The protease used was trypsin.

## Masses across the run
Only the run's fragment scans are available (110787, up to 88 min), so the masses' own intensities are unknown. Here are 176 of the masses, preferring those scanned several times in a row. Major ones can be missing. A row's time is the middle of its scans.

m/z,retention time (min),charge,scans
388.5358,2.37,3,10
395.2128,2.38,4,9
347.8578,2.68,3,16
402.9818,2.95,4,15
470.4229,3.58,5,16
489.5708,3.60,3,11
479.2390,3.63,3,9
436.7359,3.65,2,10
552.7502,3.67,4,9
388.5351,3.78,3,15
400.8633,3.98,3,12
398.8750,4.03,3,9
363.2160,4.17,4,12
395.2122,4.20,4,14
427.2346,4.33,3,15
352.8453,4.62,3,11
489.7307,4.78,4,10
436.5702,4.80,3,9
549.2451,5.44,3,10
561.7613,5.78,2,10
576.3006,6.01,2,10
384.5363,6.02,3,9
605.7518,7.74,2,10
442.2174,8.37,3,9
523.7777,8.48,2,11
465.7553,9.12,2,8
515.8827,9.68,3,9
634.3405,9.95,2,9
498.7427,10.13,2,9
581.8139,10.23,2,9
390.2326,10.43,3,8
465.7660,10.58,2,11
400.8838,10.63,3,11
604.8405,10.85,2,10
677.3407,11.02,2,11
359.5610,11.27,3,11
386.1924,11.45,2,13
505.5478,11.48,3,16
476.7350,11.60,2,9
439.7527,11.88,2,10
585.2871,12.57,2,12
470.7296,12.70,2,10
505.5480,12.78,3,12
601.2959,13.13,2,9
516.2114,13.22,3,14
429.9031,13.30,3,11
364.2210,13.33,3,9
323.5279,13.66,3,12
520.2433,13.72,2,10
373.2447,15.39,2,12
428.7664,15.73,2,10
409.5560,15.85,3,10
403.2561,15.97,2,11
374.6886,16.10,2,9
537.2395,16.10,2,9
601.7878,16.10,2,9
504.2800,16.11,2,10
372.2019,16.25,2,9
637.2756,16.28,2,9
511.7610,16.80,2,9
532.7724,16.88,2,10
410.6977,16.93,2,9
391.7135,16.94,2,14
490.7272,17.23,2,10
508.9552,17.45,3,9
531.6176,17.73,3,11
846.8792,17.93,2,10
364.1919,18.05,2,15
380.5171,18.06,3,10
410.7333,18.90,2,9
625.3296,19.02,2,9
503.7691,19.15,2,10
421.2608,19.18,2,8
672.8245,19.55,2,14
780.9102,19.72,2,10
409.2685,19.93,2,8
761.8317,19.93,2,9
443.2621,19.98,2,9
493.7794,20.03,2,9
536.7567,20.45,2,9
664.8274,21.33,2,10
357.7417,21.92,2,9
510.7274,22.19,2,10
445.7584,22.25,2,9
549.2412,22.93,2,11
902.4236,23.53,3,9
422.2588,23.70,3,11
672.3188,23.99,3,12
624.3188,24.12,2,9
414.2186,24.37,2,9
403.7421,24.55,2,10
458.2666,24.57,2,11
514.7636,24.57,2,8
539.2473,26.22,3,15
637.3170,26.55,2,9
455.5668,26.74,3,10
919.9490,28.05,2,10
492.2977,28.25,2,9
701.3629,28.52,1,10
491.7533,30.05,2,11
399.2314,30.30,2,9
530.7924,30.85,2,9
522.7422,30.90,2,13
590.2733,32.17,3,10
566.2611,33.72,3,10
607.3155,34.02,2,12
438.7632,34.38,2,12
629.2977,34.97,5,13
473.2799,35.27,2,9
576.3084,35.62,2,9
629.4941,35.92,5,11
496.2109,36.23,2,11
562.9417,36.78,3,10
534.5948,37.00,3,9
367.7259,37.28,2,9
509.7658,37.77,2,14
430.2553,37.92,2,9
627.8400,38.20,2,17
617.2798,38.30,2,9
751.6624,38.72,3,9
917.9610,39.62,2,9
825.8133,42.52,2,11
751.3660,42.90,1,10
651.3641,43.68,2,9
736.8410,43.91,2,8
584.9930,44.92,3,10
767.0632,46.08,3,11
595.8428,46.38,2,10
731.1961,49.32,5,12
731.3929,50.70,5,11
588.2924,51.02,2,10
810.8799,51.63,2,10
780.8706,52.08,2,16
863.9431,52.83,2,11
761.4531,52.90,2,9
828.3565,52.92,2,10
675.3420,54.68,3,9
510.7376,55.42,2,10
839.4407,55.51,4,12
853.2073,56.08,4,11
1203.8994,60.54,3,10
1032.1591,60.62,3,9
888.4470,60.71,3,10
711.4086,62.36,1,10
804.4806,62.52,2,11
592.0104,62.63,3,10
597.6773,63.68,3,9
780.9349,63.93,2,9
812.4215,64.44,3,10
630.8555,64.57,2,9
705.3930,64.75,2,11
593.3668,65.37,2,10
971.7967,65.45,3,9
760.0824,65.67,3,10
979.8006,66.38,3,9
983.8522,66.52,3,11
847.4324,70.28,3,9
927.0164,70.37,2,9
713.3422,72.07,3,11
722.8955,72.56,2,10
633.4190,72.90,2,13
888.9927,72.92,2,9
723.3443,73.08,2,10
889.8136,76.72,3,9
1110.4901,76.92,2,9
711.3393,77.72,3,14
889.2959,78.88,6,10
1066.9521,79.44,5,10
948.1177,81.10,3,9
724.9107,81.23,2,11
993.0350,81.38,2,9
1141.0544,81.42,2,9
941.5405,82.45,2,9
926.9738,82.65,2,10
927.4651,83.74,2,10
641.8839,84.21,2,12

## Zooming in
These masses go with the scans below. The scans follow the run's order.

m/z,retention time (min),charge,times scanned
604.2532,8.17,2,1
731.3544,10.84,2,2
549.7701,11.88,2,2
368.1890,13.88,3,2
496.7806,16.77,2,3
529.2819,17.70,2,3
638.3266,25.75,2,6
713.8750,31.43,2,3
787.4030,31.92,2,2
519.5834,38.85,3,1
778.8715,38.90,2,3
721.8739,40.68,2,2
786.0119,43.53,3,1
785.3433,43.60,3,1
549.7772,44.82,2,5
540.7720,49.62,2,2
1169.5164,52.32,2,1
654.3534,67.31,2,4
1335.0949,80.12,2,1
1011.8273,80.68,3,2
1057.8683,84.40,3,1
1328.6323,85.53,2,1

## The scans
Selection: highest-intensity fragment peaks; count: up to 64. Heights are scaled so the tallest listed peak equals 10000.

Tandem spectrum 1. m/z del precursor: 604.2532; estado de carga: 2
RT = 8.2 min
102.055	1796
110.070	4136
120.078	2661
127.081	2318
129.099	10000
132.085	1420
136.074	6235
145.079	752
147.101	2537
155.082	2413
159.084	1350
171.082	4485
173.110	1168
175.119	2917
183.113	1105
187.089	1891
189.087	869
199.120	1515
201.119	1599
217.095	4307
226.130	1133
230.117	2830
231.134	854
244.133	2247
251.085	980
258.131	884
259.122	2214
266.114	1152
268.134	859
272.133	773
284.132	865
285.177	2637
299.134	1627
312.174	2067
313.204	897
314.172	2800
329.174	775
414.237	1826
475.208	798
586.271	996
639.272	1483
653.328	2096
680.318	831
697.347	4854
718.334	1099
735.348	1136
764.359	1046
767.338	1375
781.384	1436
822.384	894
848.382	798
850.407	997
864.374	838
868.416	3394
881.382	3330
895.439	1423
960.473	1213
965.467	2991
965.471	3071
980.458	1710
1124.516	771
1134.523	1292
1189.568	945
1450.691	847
Proposed peptide: YYNQFDSDR - moderate
What each peak is:
102.055	1796 n/a
110.070	4136 n/a
120.078	2661 Imm-F
127.081	2318 n/a
129.099	10000 n/a
132.085	1420 n/a
136.074	6235 Imm-Y
145.079	752 n/a
147.101	2537 n/a
155.082	2413 n/a
159.084	1350 n/a
171.082	4485 n/a
173.110	1168 n/a
175.119	2917 y(1)+
183.113	1105 n/a
187.089	1891 n/a
189.087	869 n/a
199.120	1515 n/a
201.119	1599 n/a
217.095	4307 n/a
226.130	1133 n/a
230.117	2830 n/a
231.134	854 n/a
244.133	2247 n/a
251.085	980 n/a
258.131	884 n/a
259.122	2214 n/a
266.114	1152 n/a
268.134	859 n/a
272.133	773 y(2)-H2O+
284.132	865 n/a
285.177	2637 n/a
299.134	1627 a(2)+
312.174	2067 n/a
313.204	897 n/a
314.172	2800 n/a
329.174	775 n/a
414.237	1826 n/a
475.208	798 n/a
586.271	996 n/a
639.272	1483 y(5)+
653.328	2096 n/a
680.318	831 n/a
697.347	4854 n/a
718.334	1099 n/a
735.348	1136 n/a
764.359	1046 n/a
767.338	1375 y(6)+
781.384	1436 n/a
822.384	894 n/a
848.382	798 n/a
850.407	997 n/a
864.374	838 n/a
868.416	3394 n/a
881.382	3330 y(7)+
895.439	1423 n/a
960.473	1213 n/a
965.467	2991 n/a
965.471	3071 n/a
980.458	1710 n/a
1124.516	771 n/a
1134.523	1292 n/a
1189.568	945 n/a
1450.691	847 n/a

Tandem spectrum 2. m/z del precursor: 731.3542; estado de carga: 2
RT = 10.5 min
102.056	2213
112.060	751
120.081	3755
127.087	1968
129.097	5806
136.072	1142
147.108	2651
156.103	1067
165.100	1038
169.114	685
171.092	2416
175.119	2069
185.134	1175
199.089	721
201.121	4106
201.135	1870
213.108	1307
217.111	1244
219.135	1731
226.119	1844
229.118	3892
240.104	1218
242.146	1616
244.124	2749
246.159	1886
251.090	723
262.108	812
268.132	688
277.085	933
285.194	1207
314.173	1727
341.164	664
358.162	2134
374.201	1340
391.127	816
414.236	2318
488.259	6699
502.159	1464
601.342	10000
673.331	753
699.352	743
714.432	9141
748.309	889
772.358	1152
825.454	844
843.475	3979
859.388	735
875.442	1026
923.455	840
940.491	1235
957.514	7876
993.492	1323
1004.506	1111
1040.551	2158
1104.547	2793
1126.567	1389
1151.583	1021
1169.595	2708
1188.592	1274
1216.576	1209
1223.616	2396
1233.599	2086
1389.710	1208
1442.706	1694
Proposed peptide: VEEM(ox)NEIINQAR - very strong
What each peak is:
102.056	2213 Imm-E
112.060	751 n/a
120.081	3755 n/a
127.087	1968 n/a
129.097	5806 n/a
136.072	1142 n/a
147.108	2651 n/a
156.103	1067 n/a
165.100	1038 n/a
169.114	685 n/a
171.092	2416 n/a
175.119	2069 y(1)+
185.134	1175 n/a
199.089	721 n/a
201.121	4106 a(2)+
201.135	1870 n/a
213.108	1307 n/a
217.111	1244 n/a
219.135	1731 n/a
226.119	1844 n/a
229.118	3892 b(2)+
240.104	1218 n/a
242.146	1616 n/a
244.124	2749 n/a
246.159	1886 y(2)+
251.090	723 n/a
262.108	812 n/a
268.132	688 n/a
277.085	933 internal EM(ox)
285.194	1207 n/a
314.173	1727 n/a
341.164	664 n/a
358.162	2134 b(3)+
374.201	1340 n/a
391.127	816 internal EM(ox)N
414.236	2318 n/a
488.259	6699 y(4)+
502.159	1464 n/a
601.342	10000 y(5)+
673.331	753 n/a
699.352	743 n/a
714.432	9141 y(6)+
748.309	889 n/a
772.358	1152 n/a
825.454	844 y(7)-H2O+
843.475	3979 y(7)+
859.388	735 n/a
875.442	1026 n/a
923.455	840 n/a
940.491	1235 y(8)-NH3+
957.514	7876 y(8)+
993.492	1323 n/a
1004.506	1111 n/a
1040.551	2158 y(9)-CH4SO+
1104.547	2793 y(9)+
1126.567	1389 n/a
1151.583	1021 n/a
1169.595	2708 y(10)-CH4SO+
1188.592	1274 n/a
1216.576	1209 b(10)+
1223.616	2396 n/a
1233.599	2086 y(10)+
1389.710	1208 n/a
1442.706	1694 n/a

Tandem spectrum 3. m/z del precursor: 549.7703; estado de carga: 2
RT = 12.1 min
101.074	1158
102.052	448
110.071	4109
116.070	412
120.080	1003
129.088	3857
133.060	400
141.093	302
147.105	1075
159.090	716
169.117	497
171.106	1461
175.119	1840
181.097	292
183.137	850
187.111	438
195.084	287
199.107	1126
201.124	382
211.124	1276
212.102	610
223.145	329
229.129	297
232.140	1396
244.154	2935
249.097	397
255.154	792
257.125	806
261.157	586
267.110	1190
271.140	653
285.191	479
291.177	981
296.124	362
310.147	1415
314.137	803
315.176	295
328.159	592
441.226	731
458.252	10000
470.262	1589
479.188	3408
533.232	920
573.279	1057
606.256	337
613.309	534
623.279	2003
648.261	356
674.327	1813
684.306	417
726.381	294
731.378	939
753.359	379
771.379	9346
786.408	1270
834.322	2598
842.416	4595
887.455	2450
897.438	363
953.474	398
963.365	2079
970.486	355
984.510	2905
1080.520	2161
Proposed peptide: QQAPTDPWR - very strong
What each peak is:
101.074	1158 n/a
102.052	448 n/a
110.071	4109 n/a
116.070	412 n/a
120.080	1003 n/a
129.088	3857 n/a
133.060	400 n/a
141.093	302 n/a
147.105	1075 n/a
159.090	716 Imm-W
169.117	497 n/a
171.106	1461 n/a
175.119	1840 y(1)+
181.097	292 n/a
183.137	850 n/a
187.111	438 n/a
195.084	287 n/a
199.107	1126 n/a
201.124	382 n/a
211.124	1276 n/a
212.102	610 n/a
223.145	329 n/a
229.129	297 a(2)+
232.140	1396 n/a
244.154	2935 n/a
249.097	397 n/a
255.154	792 n/a
257.125	806 b(2)+
261.157	586 n/a
267.110	1190 n/a
271.140	653 n/a
285.191	479 n/a
291.177	981 n/a
296.124	362 internal PTD-H2O
310.147	1415 b(3)-H2O+
314.137	803 internal PTD
315.176	295 n/a
328.159	592 b(3)+
441.226	731 y(3)-NH3+
458.252	10000 y(3)+
470.262	1589 n/a
479.188	3408 n/a
533.232	920 n/a
573.279	1057 y(4)+
606.256	337 n/a
613.309	534 n/a
623.279	2003 b(6)-H2O+
648.261	356 n/a
674.327	1813 y(5)+
684.306	417 n/a
726.381	294 n/a
731.378	939 n/a
753.359	379 n/a
771.379	9346 y(6)+
786.408	1270 n/a
834.322	2598 n/a
842.416	4595 y(7)+
887.455	2450 n/a
897.438	363 n/a
953.474	398 n/a
963.365	2079 n/a
970.486	355 n/a
984.510	2905 n/a
1080.520	2161 n/a

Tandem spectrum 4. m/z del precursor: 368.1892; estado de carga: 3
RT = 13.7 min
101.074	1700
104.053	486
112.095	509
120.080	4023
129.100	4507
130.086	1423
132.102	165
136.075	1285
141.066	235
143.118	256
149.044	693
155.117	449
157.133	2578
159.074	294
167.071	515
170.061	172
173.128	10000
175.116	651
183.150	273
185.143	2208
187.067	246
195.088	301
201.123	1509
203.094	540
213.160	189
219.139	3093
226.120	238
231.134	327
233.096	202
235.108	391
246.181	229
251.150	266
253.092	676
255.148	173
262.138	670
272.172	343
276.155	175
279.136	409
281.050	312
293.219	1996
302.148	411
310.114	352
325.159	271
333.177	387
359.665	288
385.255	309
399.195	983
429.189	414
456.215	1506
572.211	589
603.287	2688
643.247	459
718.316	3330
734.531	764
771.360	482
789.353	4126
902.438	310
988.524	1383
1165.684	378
Proposed peptide: TVLADFGHDK - very strong
What each peak is:
101.074	1700 n/a
104.053	486 n/a
112.095	509 n/a
120.080	4023 Imm-F
129.100	4507 y(1)-H2O+
130.086	1423 y(1)-NH3+
132.102	165 n/a
136.075	1285 n/a
141.066	235 n/a
143.118	256 n/a
149.044	693 n/a
155.117	449 n/a
157.133	2578 n/a
159.074	294 n/a
167.071	515 n/a
170.061	172 n/a
173.128	10000 a(2)+
175.116	651 n/a
183.150	273 n/a
185.143	2208 n/a
187.067	246 n/a
195.088	301 internal GH
201.123	1509 b(2)+
203.094	540 n/a
213.160	189 internal VL
219.139	3093 n/a
226.120	238 n/a
231.134	327 n/a
233.096	202 n/a
235.108	391 n/a
246.181	229 n/a
251.150	266 n/a
253.092	676 internal HD
255.148	173 n/a
262.138	670 y(2)+
272.172	343 n/a
276.155	175 n/a
279.136	409 n/a
281.050	312 n/a
293.219	1996 n/a
302.148	411 y(5)++
310.114	352 internal GHD
325.159	271 n/a
333.177	387 n/a
359.665	288 y(6)++
385.255	309 n/a
399.195	983 y(3)+
429.189	414 n/a
456.215	1506 y(4)+
572.211	589 n/a
603.287	2688 y(5)+
643.247	459 n/a
718.316	3330 y(6)+
734.531	764 n/a
771.360	482 n/a
789.353	4126 y(7)+
902.438	310 y(8)+
988.524	1383 n/a
1165.684	378 n/a

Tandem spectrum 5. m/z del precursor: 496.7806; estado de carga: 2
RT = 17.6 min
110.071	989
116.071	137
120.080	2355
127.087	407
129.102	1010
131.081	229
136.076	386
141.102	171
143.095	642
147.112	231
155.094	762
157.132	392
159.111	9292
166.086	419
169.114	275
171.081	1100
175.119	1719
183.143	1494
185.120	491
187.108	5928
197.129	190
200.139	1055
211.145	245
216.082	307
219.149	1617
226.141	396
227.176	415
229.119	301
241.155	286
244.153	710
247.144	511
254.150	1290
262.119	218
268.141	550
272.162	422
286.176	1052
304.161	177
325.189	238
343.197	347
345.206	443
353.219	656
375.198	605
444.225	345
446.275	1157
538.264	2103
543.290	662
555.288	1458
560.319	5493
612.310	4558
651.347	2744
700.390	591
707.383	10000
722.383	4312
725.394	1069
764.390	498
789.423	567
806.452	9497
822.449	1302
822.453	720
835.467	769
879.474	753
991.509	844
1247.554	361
Proposed peptide: SVVFNTVAR - very strong
What each peak is:
110.071	989 n/a
116.071	137 n/a
120.080	2355 Imm-F
127.087	407 n/a
129.102	1010 n/a
131.081	229 n/a
136.076	386 n/a
141.102	171 n/a
143.095	642 n/a
147.112	231 n/a
155.094	762 n/a
157.132	392 n/a
159.111	9292 a(2)+
166.086	419 n/a
169.114	275 n/a
171.081	1100 n/a
175.119	1719 y(1)+
183.143	1494 n/a
185.120	491 n/a
187.108	5928 b(2)+
197.129	190 n/a
200.139	1055 n/a
211.145	245 n/a
216.082	307 n/a
219.149	1617 internal VF-CO
226.141	396 n/a
227.176	415 n/a
229.119	301 n/a
241.155	286 n/a
244.153	710 n/a
247.144	511 internal VF
254.150	1290 internal TVA-H2O
262.119	218 internal FN
268.141	550 n/a
272.162	422 internal TVA
286.176	1052 b(3)+
304.161	177 n/a
325.189	238 n/a
343.197	347 n/a
345.206	443 n/a
353.219	656 n/a
375.198	605 n/a
444.225	345 n/a
446.275	1157 y(4)+
538.264	2103 n/a
543.290	662 y(5)-NH3+
555.288	1458 n/a
560.319	5493 y(5)+
612.310	4558 n/a
651.347	2744 n/a
700.390	591 n/a
707.383	10000 y(6)+
722.383	4312 n/a
725.394	1069 n/a
764.390	498 n/a
789.423	567 y(7)-NH3+
806.452	9497 y(7)+
822.449	1302 n/a
822.453	720 n/a
835.467	769 n/a
879.474	753 n/a
991.509	844 n/a
1247.554	361 n/a

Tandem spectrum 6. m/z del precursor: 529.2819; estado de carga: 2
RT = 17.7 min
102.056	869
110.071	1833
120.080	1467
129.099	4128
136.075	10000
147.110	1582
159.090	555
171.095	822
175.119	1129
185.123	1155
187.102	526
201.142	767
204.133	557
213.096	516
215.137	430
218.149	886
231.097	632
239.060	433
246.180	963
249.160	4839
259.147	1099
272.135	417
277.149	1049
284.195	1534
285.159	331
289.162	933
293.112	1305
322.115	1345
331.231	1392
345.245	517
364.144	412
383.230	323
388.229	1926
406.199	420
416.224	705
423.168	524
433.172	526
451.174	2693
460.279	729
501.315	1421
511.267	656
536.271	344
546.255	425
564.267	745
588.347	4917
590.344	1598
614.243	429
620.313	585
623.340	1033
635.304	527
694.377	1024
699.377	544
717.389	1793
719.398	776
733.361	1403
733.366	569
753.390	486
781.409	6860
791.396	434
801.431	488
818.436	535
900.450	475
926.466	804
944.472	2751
Proposed peptide: IYSAYEIAK - very strong
What each peak is:
102.056	869 Imm-E
110.071	1833 n/a
120.080	1467 n/a
129.099	4128 n/a
136.075	10000 Imm-Y
147.110	1582 n/a
159.090	555 n/a
171.095	822 n/a
175.119	1129 n/a
185.123	1155 n/a
187.102	526 n/a
201.142	767 n/a
204.133	557 n/a
213.096	516 n/a
215.137	430 n/a
218.149	886 y(2)+
231.097	632 n/a
239.060	433 n/a
246.180	963 n/a
249.160	4839 a(2)+
259.147	1099 b(2)-H2O+
272.135	417 n/a
277.149	1049 b(2)+
284.195	1534 n/a
285.159	331 n/a
289.162	933 n/a
293.112	1305 n/a
322.115	1345 n/a
331.231	1392 y(3)+
345.245	517 n/a
364.144	412 n/a
383.230	323 n/a
388.229	1926 n/a
406.199	420 internal YEI
416.224	705 n/a
423.168	524 n/a
433.172	526 n/a
451.174	2693 n/a
460.279	729 y(4)+
501.315	1421 n/a
511.267	656 n/a
536.271	344 n/a
546.255	425 n/a
564.267	745 n/a
588.347	4917 n/a
590.344	1598 n/a
614.243	429 n/a
620.313	585 n/a
623.340	1033 y(5)+
635.304	527 n/a
694.377	1024 y(6)+
699.377	544 n/a
717.389	1793 n/a
719.398	776 n/a
733.361	1403 n/a
733.366	569 n/a
753.390	486 n/a
781.409	6860 y(7)+
791.396	434 n/a
801.431	488 n/a
818.436	535 n/a
900.450	475 n/a
926.466	804 y(8)-H2O+
944.472	2751 y(8)+

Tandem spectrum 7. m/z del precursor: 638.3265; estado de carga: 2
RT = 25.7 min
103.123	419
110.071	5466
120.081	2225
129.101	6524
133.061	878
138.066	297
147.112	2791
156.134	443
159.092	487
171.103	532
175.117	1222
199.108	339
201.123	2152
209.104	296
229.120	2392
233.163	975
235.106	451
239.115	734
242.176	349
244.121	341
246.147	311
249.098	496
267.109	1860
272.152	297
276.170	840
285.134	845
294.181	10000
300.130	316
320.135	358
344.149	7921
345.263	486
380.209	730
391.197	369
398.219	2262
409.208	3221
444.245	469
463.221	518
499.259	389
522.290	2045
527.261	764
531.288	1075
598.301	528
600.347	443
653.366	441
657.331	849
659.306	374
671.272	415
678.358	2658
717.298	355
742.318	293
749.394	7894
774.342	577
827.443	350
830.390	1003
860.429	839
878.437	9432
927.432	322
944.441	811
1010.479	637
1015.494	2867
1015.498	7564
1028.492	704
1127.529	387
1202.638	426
Proposed peptide: LFHEAFADAVR - very strong
What each peak is:
103.123	419 n/a
110.071	5466 Imm-H
120.081	2225 Imm-F
129.101	6524 n/a
133.061	878 n/a
138.066	297 n/a
147.112	2791 n/a
156.134	443 n/a
159.092	487 n/a
171.103	532 n/a
175.117	1222 y(1)+
199.108	339 n/a
201.123	2152 n/a
209.104	296 n/a
229.120	2392 n/a
233.163	975 a(2)+
235.106	451 n/a
239.115	734 n/a
242.176	349 n/a
244.121	341 n/a
246.147	311 n/a
249.098	496 n/a
267.109	1860 n/a
272.152	297 n/a
276.170	840 n/a
285.134	845 n/a
294.181	10000 n/a
300.130	316 n/a
320.135	358 n/a
344.149	7921 n/a
345.263	486 n/a
380.209	730 b(3)-H2O+
391.197	369 n/a
398.219	2262 b(3)+
409.208	3221 n/a
444.245	469 n/a
463.221	518 n/a
499.259	389 n/a
522.290	2045 n/a
527.261	764 b(4)+
531.288	1075 y(5)+
598.301	528 b(5)+
600.347	443 n/a
653.366	441 n/a
657.331	849 n/a
659.306	374 n/a
671.272	415 n/a
678.358	2658 y(6)+
717.298	355 n/a
742.318	293 n/a
749.394	7894 y(7)+
774.342	577 n/a
827.443	350 n/a
830.390	1003 n/a
860.429	839 y(8)-H2O+
878.437	9432 y(8)+
927.432	322 n/a
944.441	811 n/a
1010.479	637 n/a
1015.494	2867 y(9)+
1015.498	7564 n/a
1028.492	704 n/a
1127.529	387 n/a
1202.638	426 n/a

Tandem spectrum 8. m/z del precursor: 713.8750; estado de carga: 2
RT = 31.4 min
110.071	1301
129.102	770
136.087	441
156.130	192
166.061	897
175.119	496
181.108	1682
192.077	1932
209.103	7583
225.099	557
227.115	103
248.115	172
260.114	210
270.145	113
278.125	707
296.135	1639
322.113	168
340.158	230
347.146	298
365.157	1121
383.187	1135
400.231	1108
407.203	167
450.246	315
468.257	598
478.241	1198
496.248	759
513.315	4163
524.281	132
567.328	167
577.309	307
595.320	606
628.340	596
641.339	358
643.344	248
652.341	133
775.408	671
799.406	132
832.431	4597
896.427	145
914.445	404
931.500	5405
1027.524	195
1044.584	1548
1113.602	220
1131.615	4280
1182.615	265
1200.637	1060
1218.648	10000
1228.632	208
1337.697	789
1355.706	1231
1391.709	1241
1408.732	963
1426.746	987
Proposed peptide: AHSSIVGFDLPQR - very strong
What each peak is:
110.071	1301 Imm-H
129.102	770 n/a
136.087	441 n/a
156.130	192 n/a
166.061	897 n/a
175.119	496 y(1)+
181.108	1682 a(2)+
192.077	1932 n/a
209.103	7583 b(2)+
225.099	557 internal HS
227.115	103 n/a
248.115	172 n/a
260.114	210 n/a
270.145	113 n/a
278.125	707 b(3)-H2O+
296.135	1639 b(3)+
322.113	168 n/a
340.158	230 n/a
347.146	298 n/a
365.157	1121 b(4)-H2O+
383.187	1135 n/a
400.231	1108 y(3)+
407.203	167 n/a
450.246	315 n/a
468.257	598 a(5)+
478.241	1198 b(5)-H2O+
496.248	759 b(5)+
513.315	4163 y(4)+
524.281	132 n/a
567.328	167 a(6)+
577.309	307 b(6)-H2O+
595.320	606 b(6)+
628.340	596 y(5)+
641.339	358 n/a
643.344	248 n/a
652.341	133 b(7)+
775.408	671 y(6)+
799.406	132 b(8)+
832.431	4597 y(7)+
896.427	145 b(9)-H2O+
914.445	404 n/a
931.500	5405 y(8)+
1027.524	195 b(10)+
1044.584	1548 y(9)+
1113.602	220 y(10)-H2O+
1131.615	4280 y(10)+
1182.615	265 n/a
1200.637	1060 y(11)-H2O+
1218.648	10000 y(11)+
1228.632	208 n/a
1337.697	789 y(12)-H2O+
1355.706	1231 y(12)+
1391.709	1241 n/a
1408.732	963 n/a
1426.746	987 precursor+

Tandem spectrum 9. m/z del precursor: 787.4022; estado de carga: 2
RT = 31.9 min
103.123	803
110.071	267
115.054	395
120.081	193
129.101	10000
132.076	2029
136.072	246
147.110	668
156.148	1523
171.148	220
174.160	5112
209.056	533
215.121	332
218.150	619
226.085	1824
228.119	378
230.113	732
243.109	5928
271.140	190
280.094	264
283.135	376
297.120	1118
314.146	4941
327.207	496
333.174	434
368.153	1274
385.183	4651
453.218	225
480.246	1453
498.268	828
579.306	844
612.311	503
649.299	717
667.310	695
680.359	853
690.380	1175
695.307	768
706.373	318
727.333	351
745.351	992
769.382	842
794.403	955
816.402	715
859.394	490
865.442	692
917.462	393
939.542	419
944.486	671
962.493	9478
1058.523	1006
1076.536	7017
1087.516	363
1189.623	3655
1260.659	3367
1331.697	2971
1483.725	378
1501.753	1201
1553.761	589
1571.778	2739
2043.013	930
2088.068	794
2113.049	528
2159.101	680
Proposed peptide: NQAAINPANTVFDAK - very strong
What each peak is:
103.123	803 n/a
110.071	267 n/a
115.054	395 n/a
120.081	193 Imm-F
129.101	10000 y(1)-H2O+
132.076	2029 n/a
136.072	246 n/a
147.110	668 n/a
156.148	1523 n/a
171.148	220 n/a
174.160	5112 n/a
209.056	533 n/a
215.121	332 n/a
218.150	619 y(2)+
226.085	1824 b(2)-NH3+
228.119	378 n/a
230.113	732 n/a
243.109	5928 b(2)+
271.140	190 internal QAA
280.094	264 n/a
283.135	376 n/a
297.120	1118 b(3)-NH3+
314.146	4941 b(3)+
327.207	496 n/a
333.174	434 y(3)+
368.153	1274 b(4)-NH3+
385.183	4651 b(4)+
453.218	225 n/a
480.246	1453 y(4)+
498.268	828 b(5)+
579.306	844 n/a
612.311	503 b(6)+
649.299	717 n/a
667.310	695 n/a
680.359	853 y(6)+
690.380	1175 n/a
695.307	768 n/a
706.373	318 n/a
727.333	351 n/a
745.351	992 n/a
769.382	842 n/a
794.403	955 y(7)+
816.402	715 n/a
859.394	490 n/a
865.442	692 y(8)+
917.462	393 n/a
939.542	419 n/a
944.486	671 y(9)-H2O+
962.493	9478 y(9)+
1058.523	1006 y(10)-H2O+
1076.536	7017 y(10)+
1087.516	363 n/a
1189.623	3655 y(11)+
1260.659	3367 y(12)+
1331.697	2971 y(13)+
1483.725	378 n/a
1501.753	1201 n/a
1553.761	589 n/a
1571.778	2739 n/a
2043.013	930 n/a
2088.068	794 n/a
2113.049	528 n/a
2159.101	680 n/a

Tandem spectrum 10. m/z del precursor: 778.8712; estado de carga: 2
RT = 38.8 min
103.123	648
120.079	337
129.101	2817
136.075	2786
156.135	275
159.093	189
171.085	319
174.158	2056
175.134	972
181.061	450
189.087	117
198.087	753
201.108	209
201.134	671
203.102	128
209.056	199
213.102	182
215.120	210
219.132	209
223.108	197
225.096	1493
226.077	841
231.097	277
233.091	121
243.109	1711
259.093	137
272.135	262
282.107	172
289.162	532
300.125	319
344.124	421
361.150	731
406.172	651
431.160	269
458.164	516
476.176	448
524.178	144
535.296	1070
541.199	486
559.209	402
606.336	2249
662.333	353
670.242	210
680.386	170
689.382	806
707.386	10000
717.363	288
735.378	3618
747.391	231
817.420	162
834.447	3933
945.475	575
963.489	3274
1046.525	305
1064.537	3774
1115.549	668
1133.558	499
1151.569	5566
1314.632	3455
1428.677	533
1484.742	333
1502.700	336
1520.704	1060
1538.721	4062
Proposed peptide: QNYSTEVEAFVNR - very strong
What each peak is:
103.123	648 n/a
120.079	337 Imm-F
129.101	2817 n/a
136.075	2786 Imm-Y
156.135	275 n/a
159.093	189 n/a
171.085	319 n/a
174.158	2056 n/a
175.134	972 n/a
181.061	450 n/a
189.087	117 internal ST
198.087	753 n/a
201.108	209 n/a
201.134	671 n/a
203.102	128 internal TE-CO
209.056	199 n/a
213.102	182 n/a
215.120	210 n/a
219.132	209 n/a
223.108	197 n/a
225.096	1493 b(2)-H2O+
226.077	841 n/a
231.097	277 internal TE
233.091	121 n/a
243.109	1711 b(2)+
259.093	137 n/a
272.135	262 y(2)-NH3+
282.107	172 n/a
289.162	532 y(2)+
300.125	319 n/a
344.124	421 n/a
361.150	731 n/a
406.172	651 b(3)+
431.160	269 n/a
458.164	516 n/a
476.176	448 b(4)-NH3+
524.178	144 n/a
535.296	1070 y(4)+
541.199	486 n/a
559.209	402 n/a
606.336	2249 y(5)+
662.333	353 n/a
670.242	210 n/a
680.386	170 n/a
689.382	806 n/a
707.386	10000 n/a
717.363	288 y(6)-H2O+
735.378	3618 y(6)+
747.391	231 n/a
817.420	162 y(7)-NH3+
834.447	3933 y(7)+
945.475	575 y(8)-H2O+
963.489	3274 y(8)+
1046.525	305 y(9)-H2O+
1064.537	3774 y(9)+
1115.549	668 n/a
1133.558	499 y(10)-H2O+
1151.569	5566 y(10)+
1314.632	3455 y(11)+
1428.677	533 y(12)+
1484.742	333 n/a
1502.700	336 n/a
1520.704	1060 n/a
1538.721	4062 n/a

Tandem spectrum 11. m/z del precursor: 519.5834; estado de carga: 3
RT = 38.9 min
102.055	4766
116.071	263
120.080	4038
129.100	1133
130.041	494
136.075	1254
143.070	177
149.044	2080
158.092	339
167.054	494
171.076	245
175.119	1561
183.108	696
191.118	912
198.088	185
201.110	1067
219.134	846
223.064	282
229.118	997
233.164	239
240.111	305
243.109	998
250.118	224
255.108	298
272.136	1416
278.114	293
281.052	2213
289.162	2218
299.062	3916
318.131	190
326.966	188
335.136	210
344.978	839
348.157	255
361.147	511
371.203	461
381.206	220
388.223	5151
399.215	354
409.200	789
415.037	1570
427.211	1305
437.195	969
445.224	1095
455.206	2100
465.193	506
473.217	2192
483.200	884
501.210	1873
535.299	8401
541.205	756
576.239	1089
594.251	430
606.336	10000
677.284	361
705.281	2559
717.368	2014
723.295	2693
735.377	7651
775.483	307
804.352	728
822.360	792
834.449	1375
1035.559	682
Same neutral mass as scan 10, at another charge and at about the same time. The peaks in common include that scan's b(2)+, y(2)+, y(4)+, y(5)+, y(6)+ and y(7)+.
Proposed peptide: QNYSTEVEAFVNR - very strong
What each peak is:
102.055	4766 Imm-E
116.071	263 n/a
120.080	4038 Imm-F
129.100	1133 n/a
130.041	494 n/a
136.075	1254 Imm-Y
143.070	177 n/a
149.044	2080 n/a
158.092	339 y(1)-NH3+
167.054	494 n/a
171.076	245 n/a
175.119	1561 y(1)+
183.108	696 n/a
191.118	912 n/a
198.088	185 n/a
201.110	1067 n/a
219.134	846 n/a
223.064	282 n/a
229.118	997 internal EV
233.164	239 n/a
240.111	305 n/a
243.109	998 b(2)+
250.118	224 internal NY-CO
255.108	298 n/a
272.136	1416 y(2)-NH3+
278.114	293 internal NY
281.052	2213 n/a
289.162	2218 y(2)+
299.062	3916 n/a
318.131	190 internal STE
326.966	188 n/a
335.136	210 n/a
344.978	839 n/a
348.157	255 internal EAF
361.147	511 n/a
371.203	461 y(3)-NH3+
381.206	220 n/a
388.223	5151 n/a
399.215	354 n/a
409.200	789 n/a
415.037	1570 n/a
427.211	1305 n/a
437.195	969 n/a
445.224	1095 n/a
455.206	2100 n/a
465.193	506 n/a
473.217	2192 n/a
483.200	884 n/a
501.210	1873 n/a
535.299	8401 y(4)+
541.205	756 n/a
576.239	1089 b(5)-H2O+
594.251	430 b(5)+
606.336	10000 y(5)+
677.284	361 n/a
705.281	2559 b(6)-H2O+
717.368	2014 y(6)-H2O+
723.295	2693 b(6)+
735.377	7651 y(6)+
775.483	307 n/a
804.352	728 b(7)-H2O+
822.360	792 b(7)+
834.449	1375 y(7)+
1035.559	682 n/a

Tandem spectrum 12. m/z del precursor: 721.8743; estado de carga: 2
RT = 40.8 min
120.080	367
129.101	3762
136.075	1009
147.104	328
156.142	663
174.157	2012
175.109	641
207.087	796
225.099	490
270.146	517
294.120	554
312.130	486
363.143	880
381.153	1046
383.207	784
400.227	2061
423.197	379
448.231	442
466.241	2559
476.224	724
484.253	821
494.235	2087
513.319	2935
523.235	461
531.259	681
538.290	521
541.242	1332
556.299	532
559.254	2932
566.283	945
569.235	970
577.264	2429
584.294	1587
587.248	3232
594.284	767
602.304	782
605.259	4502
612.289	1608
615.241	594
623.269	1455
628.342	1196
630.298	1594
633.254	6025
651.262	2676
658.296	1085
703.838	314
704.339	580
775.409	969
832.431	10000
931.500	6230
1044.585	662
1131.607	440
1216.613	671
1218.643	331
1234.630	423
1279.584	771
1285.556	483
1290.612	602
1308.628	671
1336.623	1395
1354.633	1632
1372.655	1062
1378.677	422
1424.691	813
Compared with scan 8, this peptide measures about 16.00 Da heavier. The peaks in common include that scan's y(4)+, y(5)+, y(6)+, y(7)+, y(8)+, y(9)+, y(10)+ and y(11)+. Shifted by that mass: scan 8's b(2)+ to 225.099, b(3)+ to 312.130.
Proposed peptide: AH(ox)SSIVGFDLPQR - moderate
What each peak is:
120.080	367 Imm-F
129.101	3762 n/a
136.075	1009 n/a
147.104	328 n/a
156.142	663 n/a
174.157	2012 n/a
175.109	641 n/a
207.087	796 b(2)-H2O+
225.099	490 b(2)+
270.146	517 n/a
294.120	554 b(3)-H2O+
312.130	486 b(3)+
363.143	880 n/a
381.153	1046 b(4)-H2O+
383.207	784 y(3)-NH3+
400.227	2061 y(3)+
423.197	379 n/a
448.231	442 n/a
466.241	2559 n/a
476.224	724 n/a
484.253	821 n/a
494.235	2087 b(5)-H2O+
513.319	2935 y(4)+
523.235	461 n/a
531.259	681 n/a
538.290	521 n/a
541.242	1332 n/a
556.299	532 n/a
559.254	2932 n/a
566.283	945 n/a
569.235	970 n/a
577.264	2429 n/a
584.294	1587 n/a
587.248	3232 n/a
594.284	767 n/a
602.304	782 n/a
605.259	4502 n/a
612.289	1608 n/a
615.241	594 n/a
623.269	1455 n/a
628.342	1196 y(5)+
630.298	1594 n/a
633.254	6025 n/a
651.262	2676 n/a
658.296	1085 n/a
703.838	314 n/a
704.339	580 n/a
775.409	969 y(6)+
832.431	10000 y(7)+
931.500	6230 y(8)+
1044.585	662 y(9)+
1131.607	440 y(10)+
1216.613	671 n/a
1218.643	331 y(11)+
1234.630	423 n/a
1279.584	771 n/a
1285.556	483 n/a
1290.612	602 n/a
1308.628	671 n/a
1336.623	1395 n/a
1354.633	1632 n/a
1372.655	1062 n/a
1378.677	422 n/a
1424.691	813 n/a

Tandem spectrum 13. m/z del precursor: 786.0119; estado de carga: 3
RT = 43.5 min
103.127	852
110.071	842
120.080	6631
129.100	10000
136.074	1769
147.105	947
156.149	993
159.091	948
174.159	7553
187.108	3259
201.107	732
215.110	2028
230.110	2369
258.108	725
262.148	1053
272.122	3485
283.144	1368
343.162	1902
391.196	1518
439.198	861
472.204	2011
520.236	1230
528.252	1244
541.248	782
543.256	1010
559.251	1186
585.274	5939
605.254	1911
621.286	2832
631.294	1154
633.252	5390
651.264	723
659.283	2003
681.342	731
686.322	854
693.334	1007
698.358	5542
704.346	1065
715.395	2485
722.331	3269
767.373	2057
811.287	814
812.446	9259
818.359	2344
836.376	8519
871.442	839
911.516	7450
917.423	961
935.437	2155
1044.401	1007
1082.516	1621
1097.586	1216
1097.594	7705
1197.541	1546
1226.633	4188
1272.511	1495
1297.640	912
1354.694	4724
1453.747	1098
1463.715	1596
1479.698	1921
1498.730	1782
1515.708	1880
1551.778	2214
Proposed peptide: FYQAEM(ox)EELDFVNTTEESR isolated at M+2 - very strong
What each peak is:
103.127	852 n/a
110.071	842 n/a
120.080	6631 Imm-F
129.100	10000 n/a
136.074	1769 Imm-Y
147.105	947 n/a
156.149	993 n/a
159.091	948 n/a
174.159	7553 n/a
187.108	3259 n/a
201.107	732 n/a
215.110	2028 n/a
230.110	2369 n/a
258.108	725 n/a
262.148	1053 y(2)+
272.122	3485 n/a
283.144	1368 a(2)+
343.162	1902 n/a
391.196	1518 y(3)+
439.198	861 b(3)+
472.204	2011 n/a
520.236	1230 y(4)+
528.252	1244 n/a
541.248	782 n/a
543.256	1010 n/a
559.251	1186 n/a
585.274	5939 n/a
605.254	1911 n/a
621.286	2832 y(5)+
631.294	1154 n/a
633.252	5390 n/a
651.264	723 n/a
659.283	2003 n/a
681.342	731 n/a
686.322	854 n/a
693.334	1007 n/a
698.358	5542 n/a
704.346	1065 n/a
715.395	2485 n/a
722.331	3269 y(6)+
767.373	2057 n/a
811.287	814 n/a
812.446	9259 n/a
818.359	2344 y(7)-H2O+
836.376	8519 y(7)+
871.442	839 n/a
911.516	7450 n/a
917.423	961 y(8)-H2O+
935.437	2155 y(8)+
1044.401	1007 b(8)+
1082.516	1621 y(9)+
1097.586	1216 n/a
1097.594	7705 n/a
1197.541	1546 y(10)+
1226.633	4188 n/a
1272.511	1495 b(10)+
1297.640	912 n/a
1354.694	4724 n/a
1453.747	1098 n/a
1463.715	1596 n/a
1479.698	1921 n/a
1498.730	1782 n/a
1515.708	1880 n/a
1551.778	2214 n/a

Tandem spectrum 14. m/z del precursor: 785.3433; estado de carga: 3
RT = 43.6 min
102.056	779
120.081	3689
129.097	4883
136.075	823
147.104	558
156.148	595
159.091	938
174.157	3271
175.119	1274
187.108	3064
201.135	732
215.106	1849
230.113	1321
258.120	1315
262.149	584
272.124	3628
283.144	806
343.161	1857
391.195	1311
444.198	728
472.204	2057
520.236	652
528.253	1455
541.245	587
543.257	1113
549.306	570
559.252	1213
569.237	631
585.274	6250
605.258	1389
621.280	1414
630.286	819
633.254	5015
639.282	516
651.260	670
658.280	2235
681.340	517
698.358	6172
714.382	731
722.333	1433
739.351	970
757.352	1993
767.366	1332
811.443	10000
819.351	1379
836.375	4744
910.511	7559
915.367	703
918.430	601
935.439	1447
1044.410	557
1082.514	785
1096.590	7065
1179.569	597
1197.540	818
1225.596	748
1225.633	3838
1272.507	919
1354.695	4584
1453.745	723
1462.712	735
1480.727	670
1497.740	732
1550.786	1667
Proposed peptide: FYQAEM(ox)EELDFVNTTEESR - very strong
What each peak is:
102.056	779 Imm-E
120.081	3689 Imm-F
129.097	4883 n/a
136.075	823 Imm-Y
147.104	558 n/a
156.148	595 n/a
159.091	938 n/a
174.157	3271 n/a
175.119	1274 y(1)+
187.108	3064 n/a
201.135	732 n/a
215.106	1849 n/a
230.113	1321 n/a
258.120	1315 n/a
262.149	584 y(2)+
272.124	3628 n/a
283.144	806 a(2)+
343.161	1857 n/a
391.195	1311 y(3)+
444.198	728 n/a
472.204	2057 n/a
520.236	652 y(4)+
528.253	1455 n/a
541.245	587 n/a
543.257	1113 n/a
549.306	570 n/a
559.252	1213 n/a
569.237	631 n/a
585.274	6250 n/a
605.258	1389 n/a
621.280	1414 y(5)+
630.286	819 n/a
633.254	5015 n/a
639.282	516 b(5)+
651.260	670 n/a
658.280	2235 n/a
681.340	517 n/a
698.358	6172 n/a
714.382	731 n/a
722.333	1433 y(6)+
739.351	970 n/a
757.352	1993 n/a
767.366	1332 n/a
811.443	10000 n/a
819.351	1379 y(7)-NH3+
836.375	4744 y(7)+
910.511	7559 n/a
915.367	703 b(7)+
918.430	601 y(8)-NH3+
935.439	1447 y(8)+
1044.410	557 b(8)+
1082.514	785 y(9)+
1096.590	7065 n/a
1179.569	597 n/a
1197.540	818 y(10)+
1225.596	748 n/a
1225.633	3838 n/a
1272.507	919 b(10)+
1354.695	4584 n/a
1453.745	723 n/a
1462.712	735 n/a
1480.727	670 n/a
1497.740	732 n/a
1550.786	1667 n/a
Probable second peptide in the scan: DVGAEWVILGHSER (2+), giving b(3)+ 272.124, b(4)+ 343.161, b(5)+ 472.204, y(4)+ 528.253, y(5)+ 585.274, b(6)+ 658.280, y(6)+ 698.358, b(7)+ 757.352, y(7)+ 811.443, y(8)+ 910.511, y(9)+ 1096.590, y(10)+ 1225.633

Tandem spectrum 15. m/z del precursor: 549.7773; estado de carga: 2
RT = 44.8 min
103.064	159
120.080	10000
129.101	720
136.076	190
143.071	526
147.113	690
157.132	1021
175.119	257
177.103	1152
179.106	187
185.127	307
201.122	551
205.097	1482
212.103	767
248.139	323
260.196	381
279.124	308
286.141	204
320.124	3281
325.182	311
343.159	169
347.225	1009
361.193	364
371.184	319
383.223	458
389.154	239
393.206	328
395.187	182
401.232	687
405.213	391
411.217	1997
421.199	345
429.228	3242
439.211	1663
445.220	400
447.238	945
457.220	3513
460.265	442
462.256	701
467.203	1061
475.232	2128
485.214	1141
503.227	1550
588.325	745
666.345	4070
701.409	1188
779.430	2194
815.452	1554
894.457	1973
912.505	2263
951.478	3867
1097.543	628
Proposed peptide: FGDLGFN(deam)SLK - very strong
What each peak is:
103.064	159 n/a
120.080	10000 Imm-F
129.101	720 y(1)-H2O+
136.076	190 n/a
143.071	526 n/a
147.113	690 y(1)+
157.132	1021 n/a
175.119	257 n/a
177.103	1152 a(2)+
179.106	187 n/a
185.127	307 n/a
201.122	551 internal SL
205.097	1482 b(2)+
212.103	767 n/a
248.139	323 n/a
260.196	381 y(2)+
279.124	308 n/a
286.141	204 internal GDL
320.124	3281 b(3)+
325.182	311 n/a
343.159	169 internal GDLG
347.225	1009 y(3)+
361.193	364 n/a
371.184	319 n/a
383.223	458 n/a
389.154	239 n/a
393.206	328 n/a
395.187	182 n/a
401.232	687 n/a
405.213	391 n/a
411.217	1997 n/a
421.199	345 n/a
429.228	3242 n/a
439.211	1663 n/a
445.220	400 n/a
447.238	945 n/a
457.220	3513 n/a
460.265	442 n/a
462.256	701 y(4)+
467.203	1061 n/a
475.232	2128 n/a
485.214	1141 n/a
503.227	1550 n/a
588.325	745 n/a
666.345	4070 y(6)+
701.409	1188 n/a
779.430	2194 y(7)+
815.452	1554 n/a
894.457	1973 y(8)+
912.505	2263 n/a
951.478	3867 y(9)+
1097.543	628 n/a

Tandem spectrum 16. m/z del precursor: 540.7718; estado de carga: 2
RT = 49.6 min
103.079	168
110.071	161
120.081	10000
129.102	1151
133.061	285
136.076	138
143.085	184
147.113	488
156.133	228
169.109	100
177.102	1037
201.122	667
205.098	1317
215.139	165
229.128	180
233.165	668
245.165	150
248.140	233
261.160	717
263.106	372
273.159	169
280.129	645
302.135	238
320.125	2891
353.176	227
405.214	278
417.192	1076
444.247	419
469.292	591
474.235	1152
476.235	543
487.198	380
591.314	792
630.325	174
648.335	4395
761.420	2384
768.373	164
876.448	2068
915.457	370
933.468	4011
Relative to scan 15, the neutral mass is about 18.01 Da lighter. Shared peaks include scan 15's b(2)+, b(3)+ and y(1)+. Shifted by that mass: scan 15's y(4)+ to 444.247, y(6)+ to 648.335, y(7)+ to 761.420, y(8)+ to 876.448, y(9)+ to 933.468.
Proposed peptide: FGDLGFN(-nh3)SLK - moderate
What each peak is:
103.079	168 n/a
110.071	161 n/a
120.081	10000 Imm-F
129.102	1151 y(1)-H2O+
133.061	285 n/a
136.076	138 n/a
143.085	184 n/a
147.113	488 y(1)+
156.133	228 n/a
169.109	100 n/a
177.102	1037 a(2)+
201.122	667 internal SL
205.098	1317 b(2)+
215.139	165 n/a
229.128	180 n/a
233.165	668 n/a
245.165	150 n/a
248.140	233 n/a
261.160	717 n/a
263.106	372 n/a
273.159	169 n/a
280.129	645 n/a
302.135	238 n/a
320.125	2891 b(3)+
353.176	227 n/a
405.214	278 n/a
417.192	1076 n/a
444.247	419 y(4)+
469.292	591 n/a
474.235	1152 n/a
476.235	543 n/a
487.198	380 n/a
591.314	792 y(5)+
630.325	174 y(6)-H2O+
648.335	4395 y(6)+
761.420	2384 y(7)+
768.373	164 n/a
876.448	2068 y(8)+
915.457	370 y(9)-H2O+
933.468	4011 y(9)+

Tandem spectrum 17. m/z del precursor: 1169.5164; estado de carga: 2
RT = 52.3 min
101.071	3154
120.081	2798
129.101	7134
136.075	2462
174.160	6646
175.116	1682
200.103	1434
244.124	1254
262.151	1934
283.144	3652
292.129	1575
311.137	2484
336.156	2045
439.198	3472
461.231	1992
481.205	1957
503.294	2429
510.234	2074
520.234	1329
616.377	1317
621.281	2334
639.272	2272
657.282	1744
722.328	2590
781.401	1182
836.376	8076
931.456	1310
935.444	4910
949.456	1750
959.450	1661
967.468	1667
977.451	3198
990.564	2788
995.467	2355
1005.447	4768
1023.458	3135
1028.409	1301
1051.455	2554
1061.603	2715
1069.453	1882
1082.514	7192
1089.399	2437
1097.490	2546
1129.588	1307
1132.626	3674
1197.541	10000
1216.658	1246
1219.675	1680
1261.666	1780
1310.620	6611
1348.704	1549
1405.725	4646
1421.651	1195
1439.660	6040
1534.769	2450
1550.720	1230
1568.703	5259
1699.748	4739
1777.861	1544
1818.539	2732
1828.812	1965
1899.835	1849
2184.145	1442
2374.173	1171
Relative to scan 14, the neutral mass is about 15.99 Da lighter. Recurring here: that scan's y(2)+, y(4)+, y(5)+, y(6)+, y(7)+, y(8)+, y(9)+ and y(10)+. Moved by the same mass: that scan's b(8)+ to 1028.409.
Proposed peptide: FYQAEMEELDFVNTTEESR - very strong
What each peak is:
101.071	3154 Imm-Q
120.081	2798 Imm-F
129.101	7134 n/a
136.075	2462 Imm-Y
174.160	6646 n/a
175.116	1682 y(1)+
200.103	1434 internal QA
244.124	1254 n/a
262.151	1934 y(2)+
283.144	3652 a(2)+
292.129	1575 internal YQ
311.137	2484 b(2)+
336.156	2045 n/a
439.198	3472 b(3)+
461.231	1992 n/a
481.205	1957 n/a
503.294	2429 n/a
510.234	2074 b(4)+
520.234	1329 y(4)+
616.377	1317 n/a
621.281	2334 y(5)+
639.272	2272 b(5)+
657.282	1744 n/a
722.328	2590 y(6)+
781.401	1182 n/a
836.376	8076 y(7)+
931.456	1310 n/a
935.444	4910 y(8)+
949.456	1750 n/a
959.450	1661 n/a
967.468	1667 n/a
977.451	3198 n/a
990.564	2788 n/a
995.467	2355 n/a
1005.447	4768 y(17)-H2O++
1023.458	3135 n/a
1028.409	1301 b(8)+
1051.455	2554 n/a
1061.603	2715 n/a
1069.453	1882 n/a
1082.514	7192 y(9)+
1089.399	2437 n/a
1097.490	2546 n/a
1129.588	1307 n/a
1132.626	3674 n/a
1197.541	10000 y(10)+
1216.658	1246 n/a
1219.675	1680 n/a
1261.666	1780 n/a
1310.620	6611 y(11)+
1348.704	1549 n/a
1405.725	4646 n/a
1421.651	1195 y(12)-H2O+
1439.660	6040 y(12)+
1534.769	2450 n/a
1550.720	1230 y(13)-H2O+
1568.703	5259 y(13)+
1699.748	4739 y(14)+
1777.861	1544 n/a
1818.539	2732 n/a
1828.812	1965 y(15)+
1899.835	1849 y(16)+
2184.145	1442 n/a
2374.173	1171 n/a

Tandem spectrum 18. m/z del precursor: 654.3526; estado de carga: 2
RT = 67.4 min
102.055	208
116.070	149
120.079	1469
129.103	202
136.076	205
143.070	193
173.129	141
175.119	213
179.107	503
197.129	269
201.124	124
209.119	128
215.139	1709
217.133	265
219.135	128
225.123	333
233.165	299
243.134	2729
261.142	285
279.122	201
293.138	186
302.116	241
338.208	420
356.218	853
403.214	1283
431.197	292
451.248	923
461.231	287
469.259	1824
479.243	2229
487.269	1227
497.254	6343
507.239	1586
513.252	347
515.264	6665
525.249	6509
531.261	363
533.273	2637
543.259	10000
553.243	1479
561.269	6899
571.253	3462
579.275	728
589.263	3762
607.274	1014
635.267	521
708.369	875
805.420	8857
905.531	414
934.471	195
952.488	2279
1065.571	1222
Proposed peptide: ELLFPFGEISR - very strong
What each peak is:
102.055	208 a(1)+
116.070	149 n/a
120.079	1469 Imm-F
129.103	202 n/a
136.076	205 n/a
143.070	193 n/a
173.129	141 n/a
175.119	213 y(1)+
179.107	503 n/a
197.129	269 n/a
201.124	124 n/a
209.119	128 n/a
215.139	1709 a(2)+
217.133	265 n/a
219.135	128 n/a
225.123	333 b(2)-H2O+
233.165	299 n/a
243.134	2729 b(2)+
261.142	285 n/a
279.122	201 n/a
293.138	186 n/a
302.116	241 n/a
338.208	420 b(3)-H2O+
356.218	853 b(3)+
403.214	1283 y(7)++
431.197	292 n/a
451.248	923 n/a
461.231	287 n/a
469.259	1824 n/a
479.243	2229 n/a
487.269	1227 n/a
497.254	6343 n/a
507.239	1586 n/a
513.252	347 n/a
515.264	6665 n/a
525.249	6509 n/a
531.261	363 n/a
533.273	2637 n/a
543.259	10000 n/a
553.243	1479 n/a
561.269	6899 n/a
571.253	3462 n/a
579.275	728 n/a
589.263	3762 n/a
607.274	1014 n/a
635.267	521 n/a
708.369	875 y(6)+
805.420	8857 y(7)+
905.531	414 n/a
934.471	195 y(8)-H2O+
952.488	2279 y(8)+
1065.571	1222 y(9)+

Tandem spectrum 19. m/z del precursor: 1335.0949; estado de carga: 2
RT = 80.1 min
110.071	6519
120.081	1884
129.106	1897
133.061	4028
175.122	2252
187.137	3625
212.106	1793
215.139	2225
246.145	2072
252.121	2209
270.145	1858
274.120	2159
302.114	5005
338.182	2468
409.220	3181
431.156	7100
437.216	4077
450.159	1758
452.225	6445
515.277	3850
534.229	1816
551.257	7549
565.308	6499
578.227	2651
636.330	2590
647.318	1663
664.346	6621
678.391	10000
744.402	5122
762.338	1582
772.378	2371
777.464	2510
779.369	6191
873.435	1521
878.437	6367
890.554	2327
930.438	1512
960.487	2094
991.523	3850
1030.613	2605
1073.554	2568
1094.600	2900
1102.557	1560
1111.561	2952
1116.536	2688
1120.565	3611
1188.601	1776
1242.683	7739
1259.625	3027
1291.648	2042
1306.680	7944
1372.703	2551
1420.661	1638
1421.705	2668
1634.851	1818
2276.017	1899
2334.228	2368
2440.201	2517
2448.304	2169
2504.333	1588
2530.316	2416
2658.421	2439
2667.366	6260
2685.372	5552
Proposed peptide: DWEFYTGESMDPDAM(ox)VVLLNYR isolated at M+2 - very strong
What each peak is:
110.071	6519 n/a
120.081	1884 Imm-F
129.106	1897 n/a
133.061	4028 n/a
175.122	2252 n/a
187.137	3625 n/a
212.106	1793 n/a
215.139	2225 n/a
246.145	2072 n/a
252.121	2209 n/a
270.145	1858 n/a
274.120	2159 a(2)+
302.114	5005 b(2)+
338.182	2468 y(2)+
409.220	3181 n/a
431.156	7100 b(3)+
437.216	4077 n/a
450.159	1758 n/a
452.225	6445 y(3)+
515.277	3850 n/a
534.229	1816 n/a
551.257	7549 n/a
565.308	6499 y(4)+
578.227	2651 b(4)+
636.330	2590 n/a
647.318	1663 n/a
664.346	6621 n/a
678.391	10000 y(5)+
744.402	5122 n/a
762.338	1582 n/a
772.378	2371 n/a
777.464	2510 y(6)+
779.369	6191 n/a
873.435	1521 n/a
878.437	6367 n/a
890.554	2327 n/a
930.438	1512 n/a
960.487	2094 n/a
991.523	3850 n/a
1030.613	2605 n/a
1073.554	2568 n/a
1094.600	2900 y(9)+
1102.557	1560 n/a
1111.561	2952 n/a
1116.536	2688 n/a
1120.565	3611 n/a
1188.601	1776 n/a
1242.683	7739 y(11)-CH4SO+
1259.625	3027 n/a
1291.648	2042 n/a
1306.680	7944 y(11)+
1372.703	2551 n/a
1420.661	1638 n/a
1421.705	2668 y(12)+
1634.851	1818 n/a
2276.017	1899 n/a
2334.228	2368 n/a
2440.201	2517 n/a
2448.304	2169 n/a
2504.333	1588 n/a
2530.316	2416 n/a
2658.421	2439 n/a
2667.366	6260 n/a
2685.372	5552 n/a

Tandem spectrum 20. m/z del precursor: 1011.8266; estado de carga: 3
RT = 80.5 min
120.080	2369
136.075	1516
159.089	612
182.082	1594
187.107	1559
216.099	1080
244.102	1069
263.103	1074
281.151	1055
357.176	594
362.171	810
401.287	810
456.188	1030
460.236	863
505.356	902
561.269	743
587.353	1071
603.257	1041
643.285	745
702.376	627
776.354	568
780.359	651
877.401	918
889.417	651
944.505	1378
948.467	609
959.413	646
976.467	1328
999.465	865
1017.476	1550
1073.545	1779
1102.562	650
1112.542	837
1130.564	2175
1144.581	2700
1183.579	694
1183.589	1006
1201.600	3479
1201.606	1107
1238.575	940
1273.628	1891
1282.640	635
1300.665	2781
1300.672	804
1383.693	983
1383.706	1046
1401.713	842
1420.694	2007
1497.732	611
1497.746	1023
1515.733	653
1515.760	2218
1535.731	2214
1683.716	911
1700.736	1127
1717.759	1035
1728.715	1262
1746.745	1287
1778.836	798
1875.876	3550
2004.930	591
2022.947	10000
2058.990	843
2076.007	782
Proposed peptide: ENLFFTHQLAVTNPVSNYTTNVFDVY - strong
What each peak is:
120.080	2369 Imm-F
136.075	1516 Imm-Y
159.089	612 n/a
182.082	1594 y(1)+
187.107	1559 n/a
216.099	1080 a(2)+
244.102	1069 n/a
263.103	1074 n/a
281.151	1055 y(2)+
357.176	594 b(3)+
362.171	810 internal VFD
401.287	810 n/a
456.188	1030 n/a
460.236	863 n/a
505.356	902 n/a
561.269	743 internal PVSNY
587.353	1071 n/a
603.257	1041 n/a
643.285	745 n/a
702.376	627 n/a
776.354	568 n/a
780.359	651 n/a
877.401	918 n/a
889.417	651 b(7)+
944.505	1378 n/a
948.467	609 b(17)-NH3++
959.413	646 n/a
976.467	1328 n/a
999.465	865 b(8)-H2O+
1017.476	1550 b(8)+
1073.545	1779 n/a
1102.562	650 a(9)+
1112.542	837 b(9)-H2O+
1130.564	2175 b(9)+
1144.581	2700 n/a
1183.579	694 y(21)-NH3++
1183.589	1006 b(10)-H2O+
1201.600	3479 b(10)+
1201.606	1107 n/a
1238.575	940 n/a
1273.628	1891 n/a
1282.640	635 n/a
1300.665	2781 b(11)+
1300.672	804 n/a
1383.693	983 n/a
1383.706	1046 b(12)-H2O+
1401.713	842 b(12)+
1420.694	2007 n/a
1497.732	611 n/a
1497.746	1023 b(13)-H2O+
1515.733	653 n/a
1515.760	2218 b(13)+
1535.731	2214 n/a
1683.716	911 n/a
1700.736	1127 n/a
1717.759	1035 n/a
1728.715	1262 n/a
1746.745	1287 n/a
1778.836	798 n/a
1875.876	3550 n/a
2004.930	591 n/a
2022.947	10000 n/a
2058.990	843 b(18)-NH3+
2076.007	782 b(18)+

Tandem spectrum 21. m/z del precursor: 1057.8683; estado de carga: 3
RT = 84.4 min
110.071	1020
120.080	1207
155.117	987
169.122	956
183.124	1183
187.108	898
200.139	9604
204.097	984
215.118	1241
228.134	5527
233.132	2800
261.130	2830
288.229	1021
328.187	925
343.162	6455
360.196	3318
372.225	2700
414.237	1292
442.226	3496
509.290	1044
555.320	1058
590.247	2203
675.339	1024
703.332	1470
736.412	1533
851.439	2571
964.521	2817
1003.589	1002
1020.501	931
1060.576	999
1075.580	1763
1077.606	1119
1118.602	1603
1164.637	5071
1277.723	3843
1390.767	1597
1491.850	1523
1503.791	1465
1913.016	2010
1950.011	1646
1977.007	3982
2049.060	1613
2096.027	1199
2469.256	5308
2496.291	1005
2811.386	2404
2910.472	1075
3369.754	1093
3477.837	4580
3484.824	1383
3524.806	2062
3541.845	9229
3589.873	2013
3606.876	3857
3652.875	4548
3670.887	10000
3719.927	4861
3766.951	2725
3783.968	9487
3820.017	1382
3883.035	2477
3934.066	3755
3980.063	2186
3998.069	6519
Proposed peptide: M(ox)LVDDIGDFTVTNDGATILSLLDVQHPAGK - very strong
What each peak is:
110.071	1020 Imm-H
120.080	1207 Imm-F
155.117	987 n/a
169.122	956 n/a
183.124	1183 n/a
187.108	898 y(2)-NH3+
200.139	9604 n/a
204.097	984 n/a
215.118	1241 n/a
228.134	5527 n/a
233.132	2800 a(2)+
261.130	2830 b(2)+
288.229	1021 n/a
328.187	925 internal LVD
343.162	6455 internal DVQ
360.196	3318 b(3)+
372.225	2700 y(4)+
414.237	1292 n/a
442.226	3496 n/a
509.290	1044 y(5)+
555.320	1058 n/a
590.247	2203 b(5)+
675.339	1024 a(6)+
703.332	1470 b(6)+
736.412	1533 y(7)+
851.439	2571 y(8)+
964.521	2817 y(9)+
1003.589	1002 n/a
1020.501	931 n/a
1060.576	999 y(10)-NH3+
1075.580	1763 y(21)++
1077.606	1119 y(10)+
1118.602	1603 n/a
1164.637	5071 y(11)+
1277.723	3843 y(12)+
1390.767	1597 n/a
1491.850	1523 y(14)+
1503.791	1465 y(29)-H2O++
1913.016	2010 n/a
1950.011	1646 y(19)+
1977.007	3982 n/a
2049.060	1613 n/a
2096.027	1199 n/a
2469.256	5308 y(24)+
2496.291	1005 n/a
2811.386	2404 n/a
2910.472	1075 n/a
3369.754	1093 n/a
3477.837	4580 n/a
3484.824	1383 n/a
3524.806	2062 n/a
3541.845	9229 n/a
3589.873	2013 n/a
3606.876	3857 n/a
3652.875	4548 n/a
3670.887	10000 n/a
3719.927	4861 n/a
3766.951	2725 n/a
3783.968	9487 n/a
3820.017	1382 n/a
3883.035	2477 n/a
3934.066	3755 n/a
3980.063	2186 n/a
3998.069	6519 n/a

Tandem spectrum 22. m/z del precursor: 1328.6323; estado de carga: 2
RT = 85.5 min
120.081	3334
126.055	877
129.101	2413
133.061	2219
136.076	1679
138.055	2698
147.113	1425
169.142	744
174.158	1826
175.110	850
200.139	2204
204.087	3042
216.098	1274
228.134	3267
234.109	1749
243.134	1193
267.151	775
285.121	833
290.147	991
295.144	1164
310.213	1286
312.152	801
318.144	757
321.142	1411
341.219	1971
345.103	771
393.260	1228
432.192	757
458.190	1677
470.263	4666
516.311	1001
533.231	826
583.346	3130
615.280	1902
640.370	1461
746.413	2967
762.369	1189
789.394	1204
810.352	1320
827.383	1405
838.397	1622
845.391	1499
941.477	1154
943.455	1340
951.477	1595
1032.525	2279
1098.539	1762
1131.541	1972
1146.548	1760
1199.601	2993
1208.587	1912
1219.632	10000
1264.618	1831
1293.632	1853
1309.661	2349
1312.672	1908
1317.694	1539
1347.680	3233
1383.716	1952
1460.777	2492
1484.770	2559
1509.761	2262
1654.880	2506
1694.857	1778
Proposed peptide: NIIELYFDNGNVVSTNTFFFSTN - strong
What each peak is:
120.081	3334 Imm-F
126.055	877 n/a
129.101	2413 n/a
133.061	2219 y(1)+
136.076	1679 Imm-Y
138.055	2698 n/a
147.113	1425 n/a
169.142	744 n/a
174.158	1826 n/a
175.110	850 n/a
200.139	2204 a(2)+
204.087	3042 n/a
216.098	1274 y(2)-H2O+
228.134	3267 b(2)+
234.109	1749 y(2)+
243.134	1193 n/a
267.151	775 n/a
285.121	833 n/a
290.147	991 n/a
295.144	1164 n/a
310.213	1286 n/a
312.152	801 n/a
318.144	757 n/a
321.142	1411 y(3)+
341.219	1971 b(3)+
345.103	771 n/a
393.260	1228 n/a
432.192	757 n/a
458.190	1677 n/a
470.263	4666 b(4)+
516.311	1001 n/a
533.231	826 n/a
583.346	3130 b(5)+
615.280	1902 y(5)+
640.370	1461 n/a
746.413	2967 b(6)+
762.369	1189 n/a
789.394	1204 n/a
810.352	1320 n/a
827.383	1405 n/a
838.397	1622 n/a
845.391	1499 y(7)-H2O+
941.477	1154 n/a
943.455	1340 n/a
951.477	1595 n/a
1032.525	2279 n/a
1098.539	1762 n/a
1131.541	1972 n/a
1146.548	1760 n/a
1199.601	2993 n/a
1208.587	1912 n/a
1219.632	10000 n/a
1264.618	1831 n/a
1293.632	1853 n/a
1309.661	2349 n/a
1312.672	1908 n/a
1317.694	1539 n/a
1347.680	3233 n/a
1383.716	1952 n/a
1460.777	2492 n/a
1484.770	2559 n/a
1509.761	2262 n/a
1654.880	2506 n/a
1694.857	1778 n/a

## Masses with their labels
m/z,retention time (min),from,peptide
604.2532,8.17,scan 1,YYNQFDSDR (uncertain)
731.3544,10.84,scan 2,VEEM(ox)NEIINQAR
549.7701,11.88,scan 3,QQAPTDPWR
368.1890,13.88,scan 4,TVLADFGHDK
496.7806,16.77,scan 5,SVVFNTVAR
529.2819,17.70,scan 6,IYSAYEIAK
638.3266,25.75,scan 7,LFHEAFADAVR
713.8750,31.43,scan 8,AHSSIVGFDLPQR
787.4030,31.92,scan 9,NQAAINPANTVFDAK
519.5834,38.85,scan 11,QNYSTEVEAFVNR
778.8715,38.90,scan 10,QNYSTEVEAFVNR
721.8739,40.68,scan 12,AH(ox)SSIVGFDLPQR (uncertain)
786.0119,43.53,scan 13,FYQAEM(ox)EELDFVNTTEESR isolated at M+2
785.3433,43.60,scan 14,FYQAEM(ox)EELDFVNTTEESR
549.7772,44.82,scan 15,FGDLGFN(deam)SLK
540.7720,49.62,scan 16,FGDLGFN(-nh3)SLK (uncertain)
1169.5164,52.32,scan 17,FYQAEMEELDFVNTTEESR
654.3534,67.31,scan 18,ELLFPFGEISR
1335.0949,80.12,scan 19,DWEFYTGESMDPDAM(ox)VVLLNYR isolated at M+2
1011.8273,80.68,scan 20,ENLFFTHQLAVTNPVSNYTTNVFDVY
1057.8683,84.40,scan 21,M(ox)LVDDIGDFTVTNDGATILSLLDVQHPAGK
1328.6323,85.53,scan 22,NIIELYFDNGNVVSTNTFFFSTN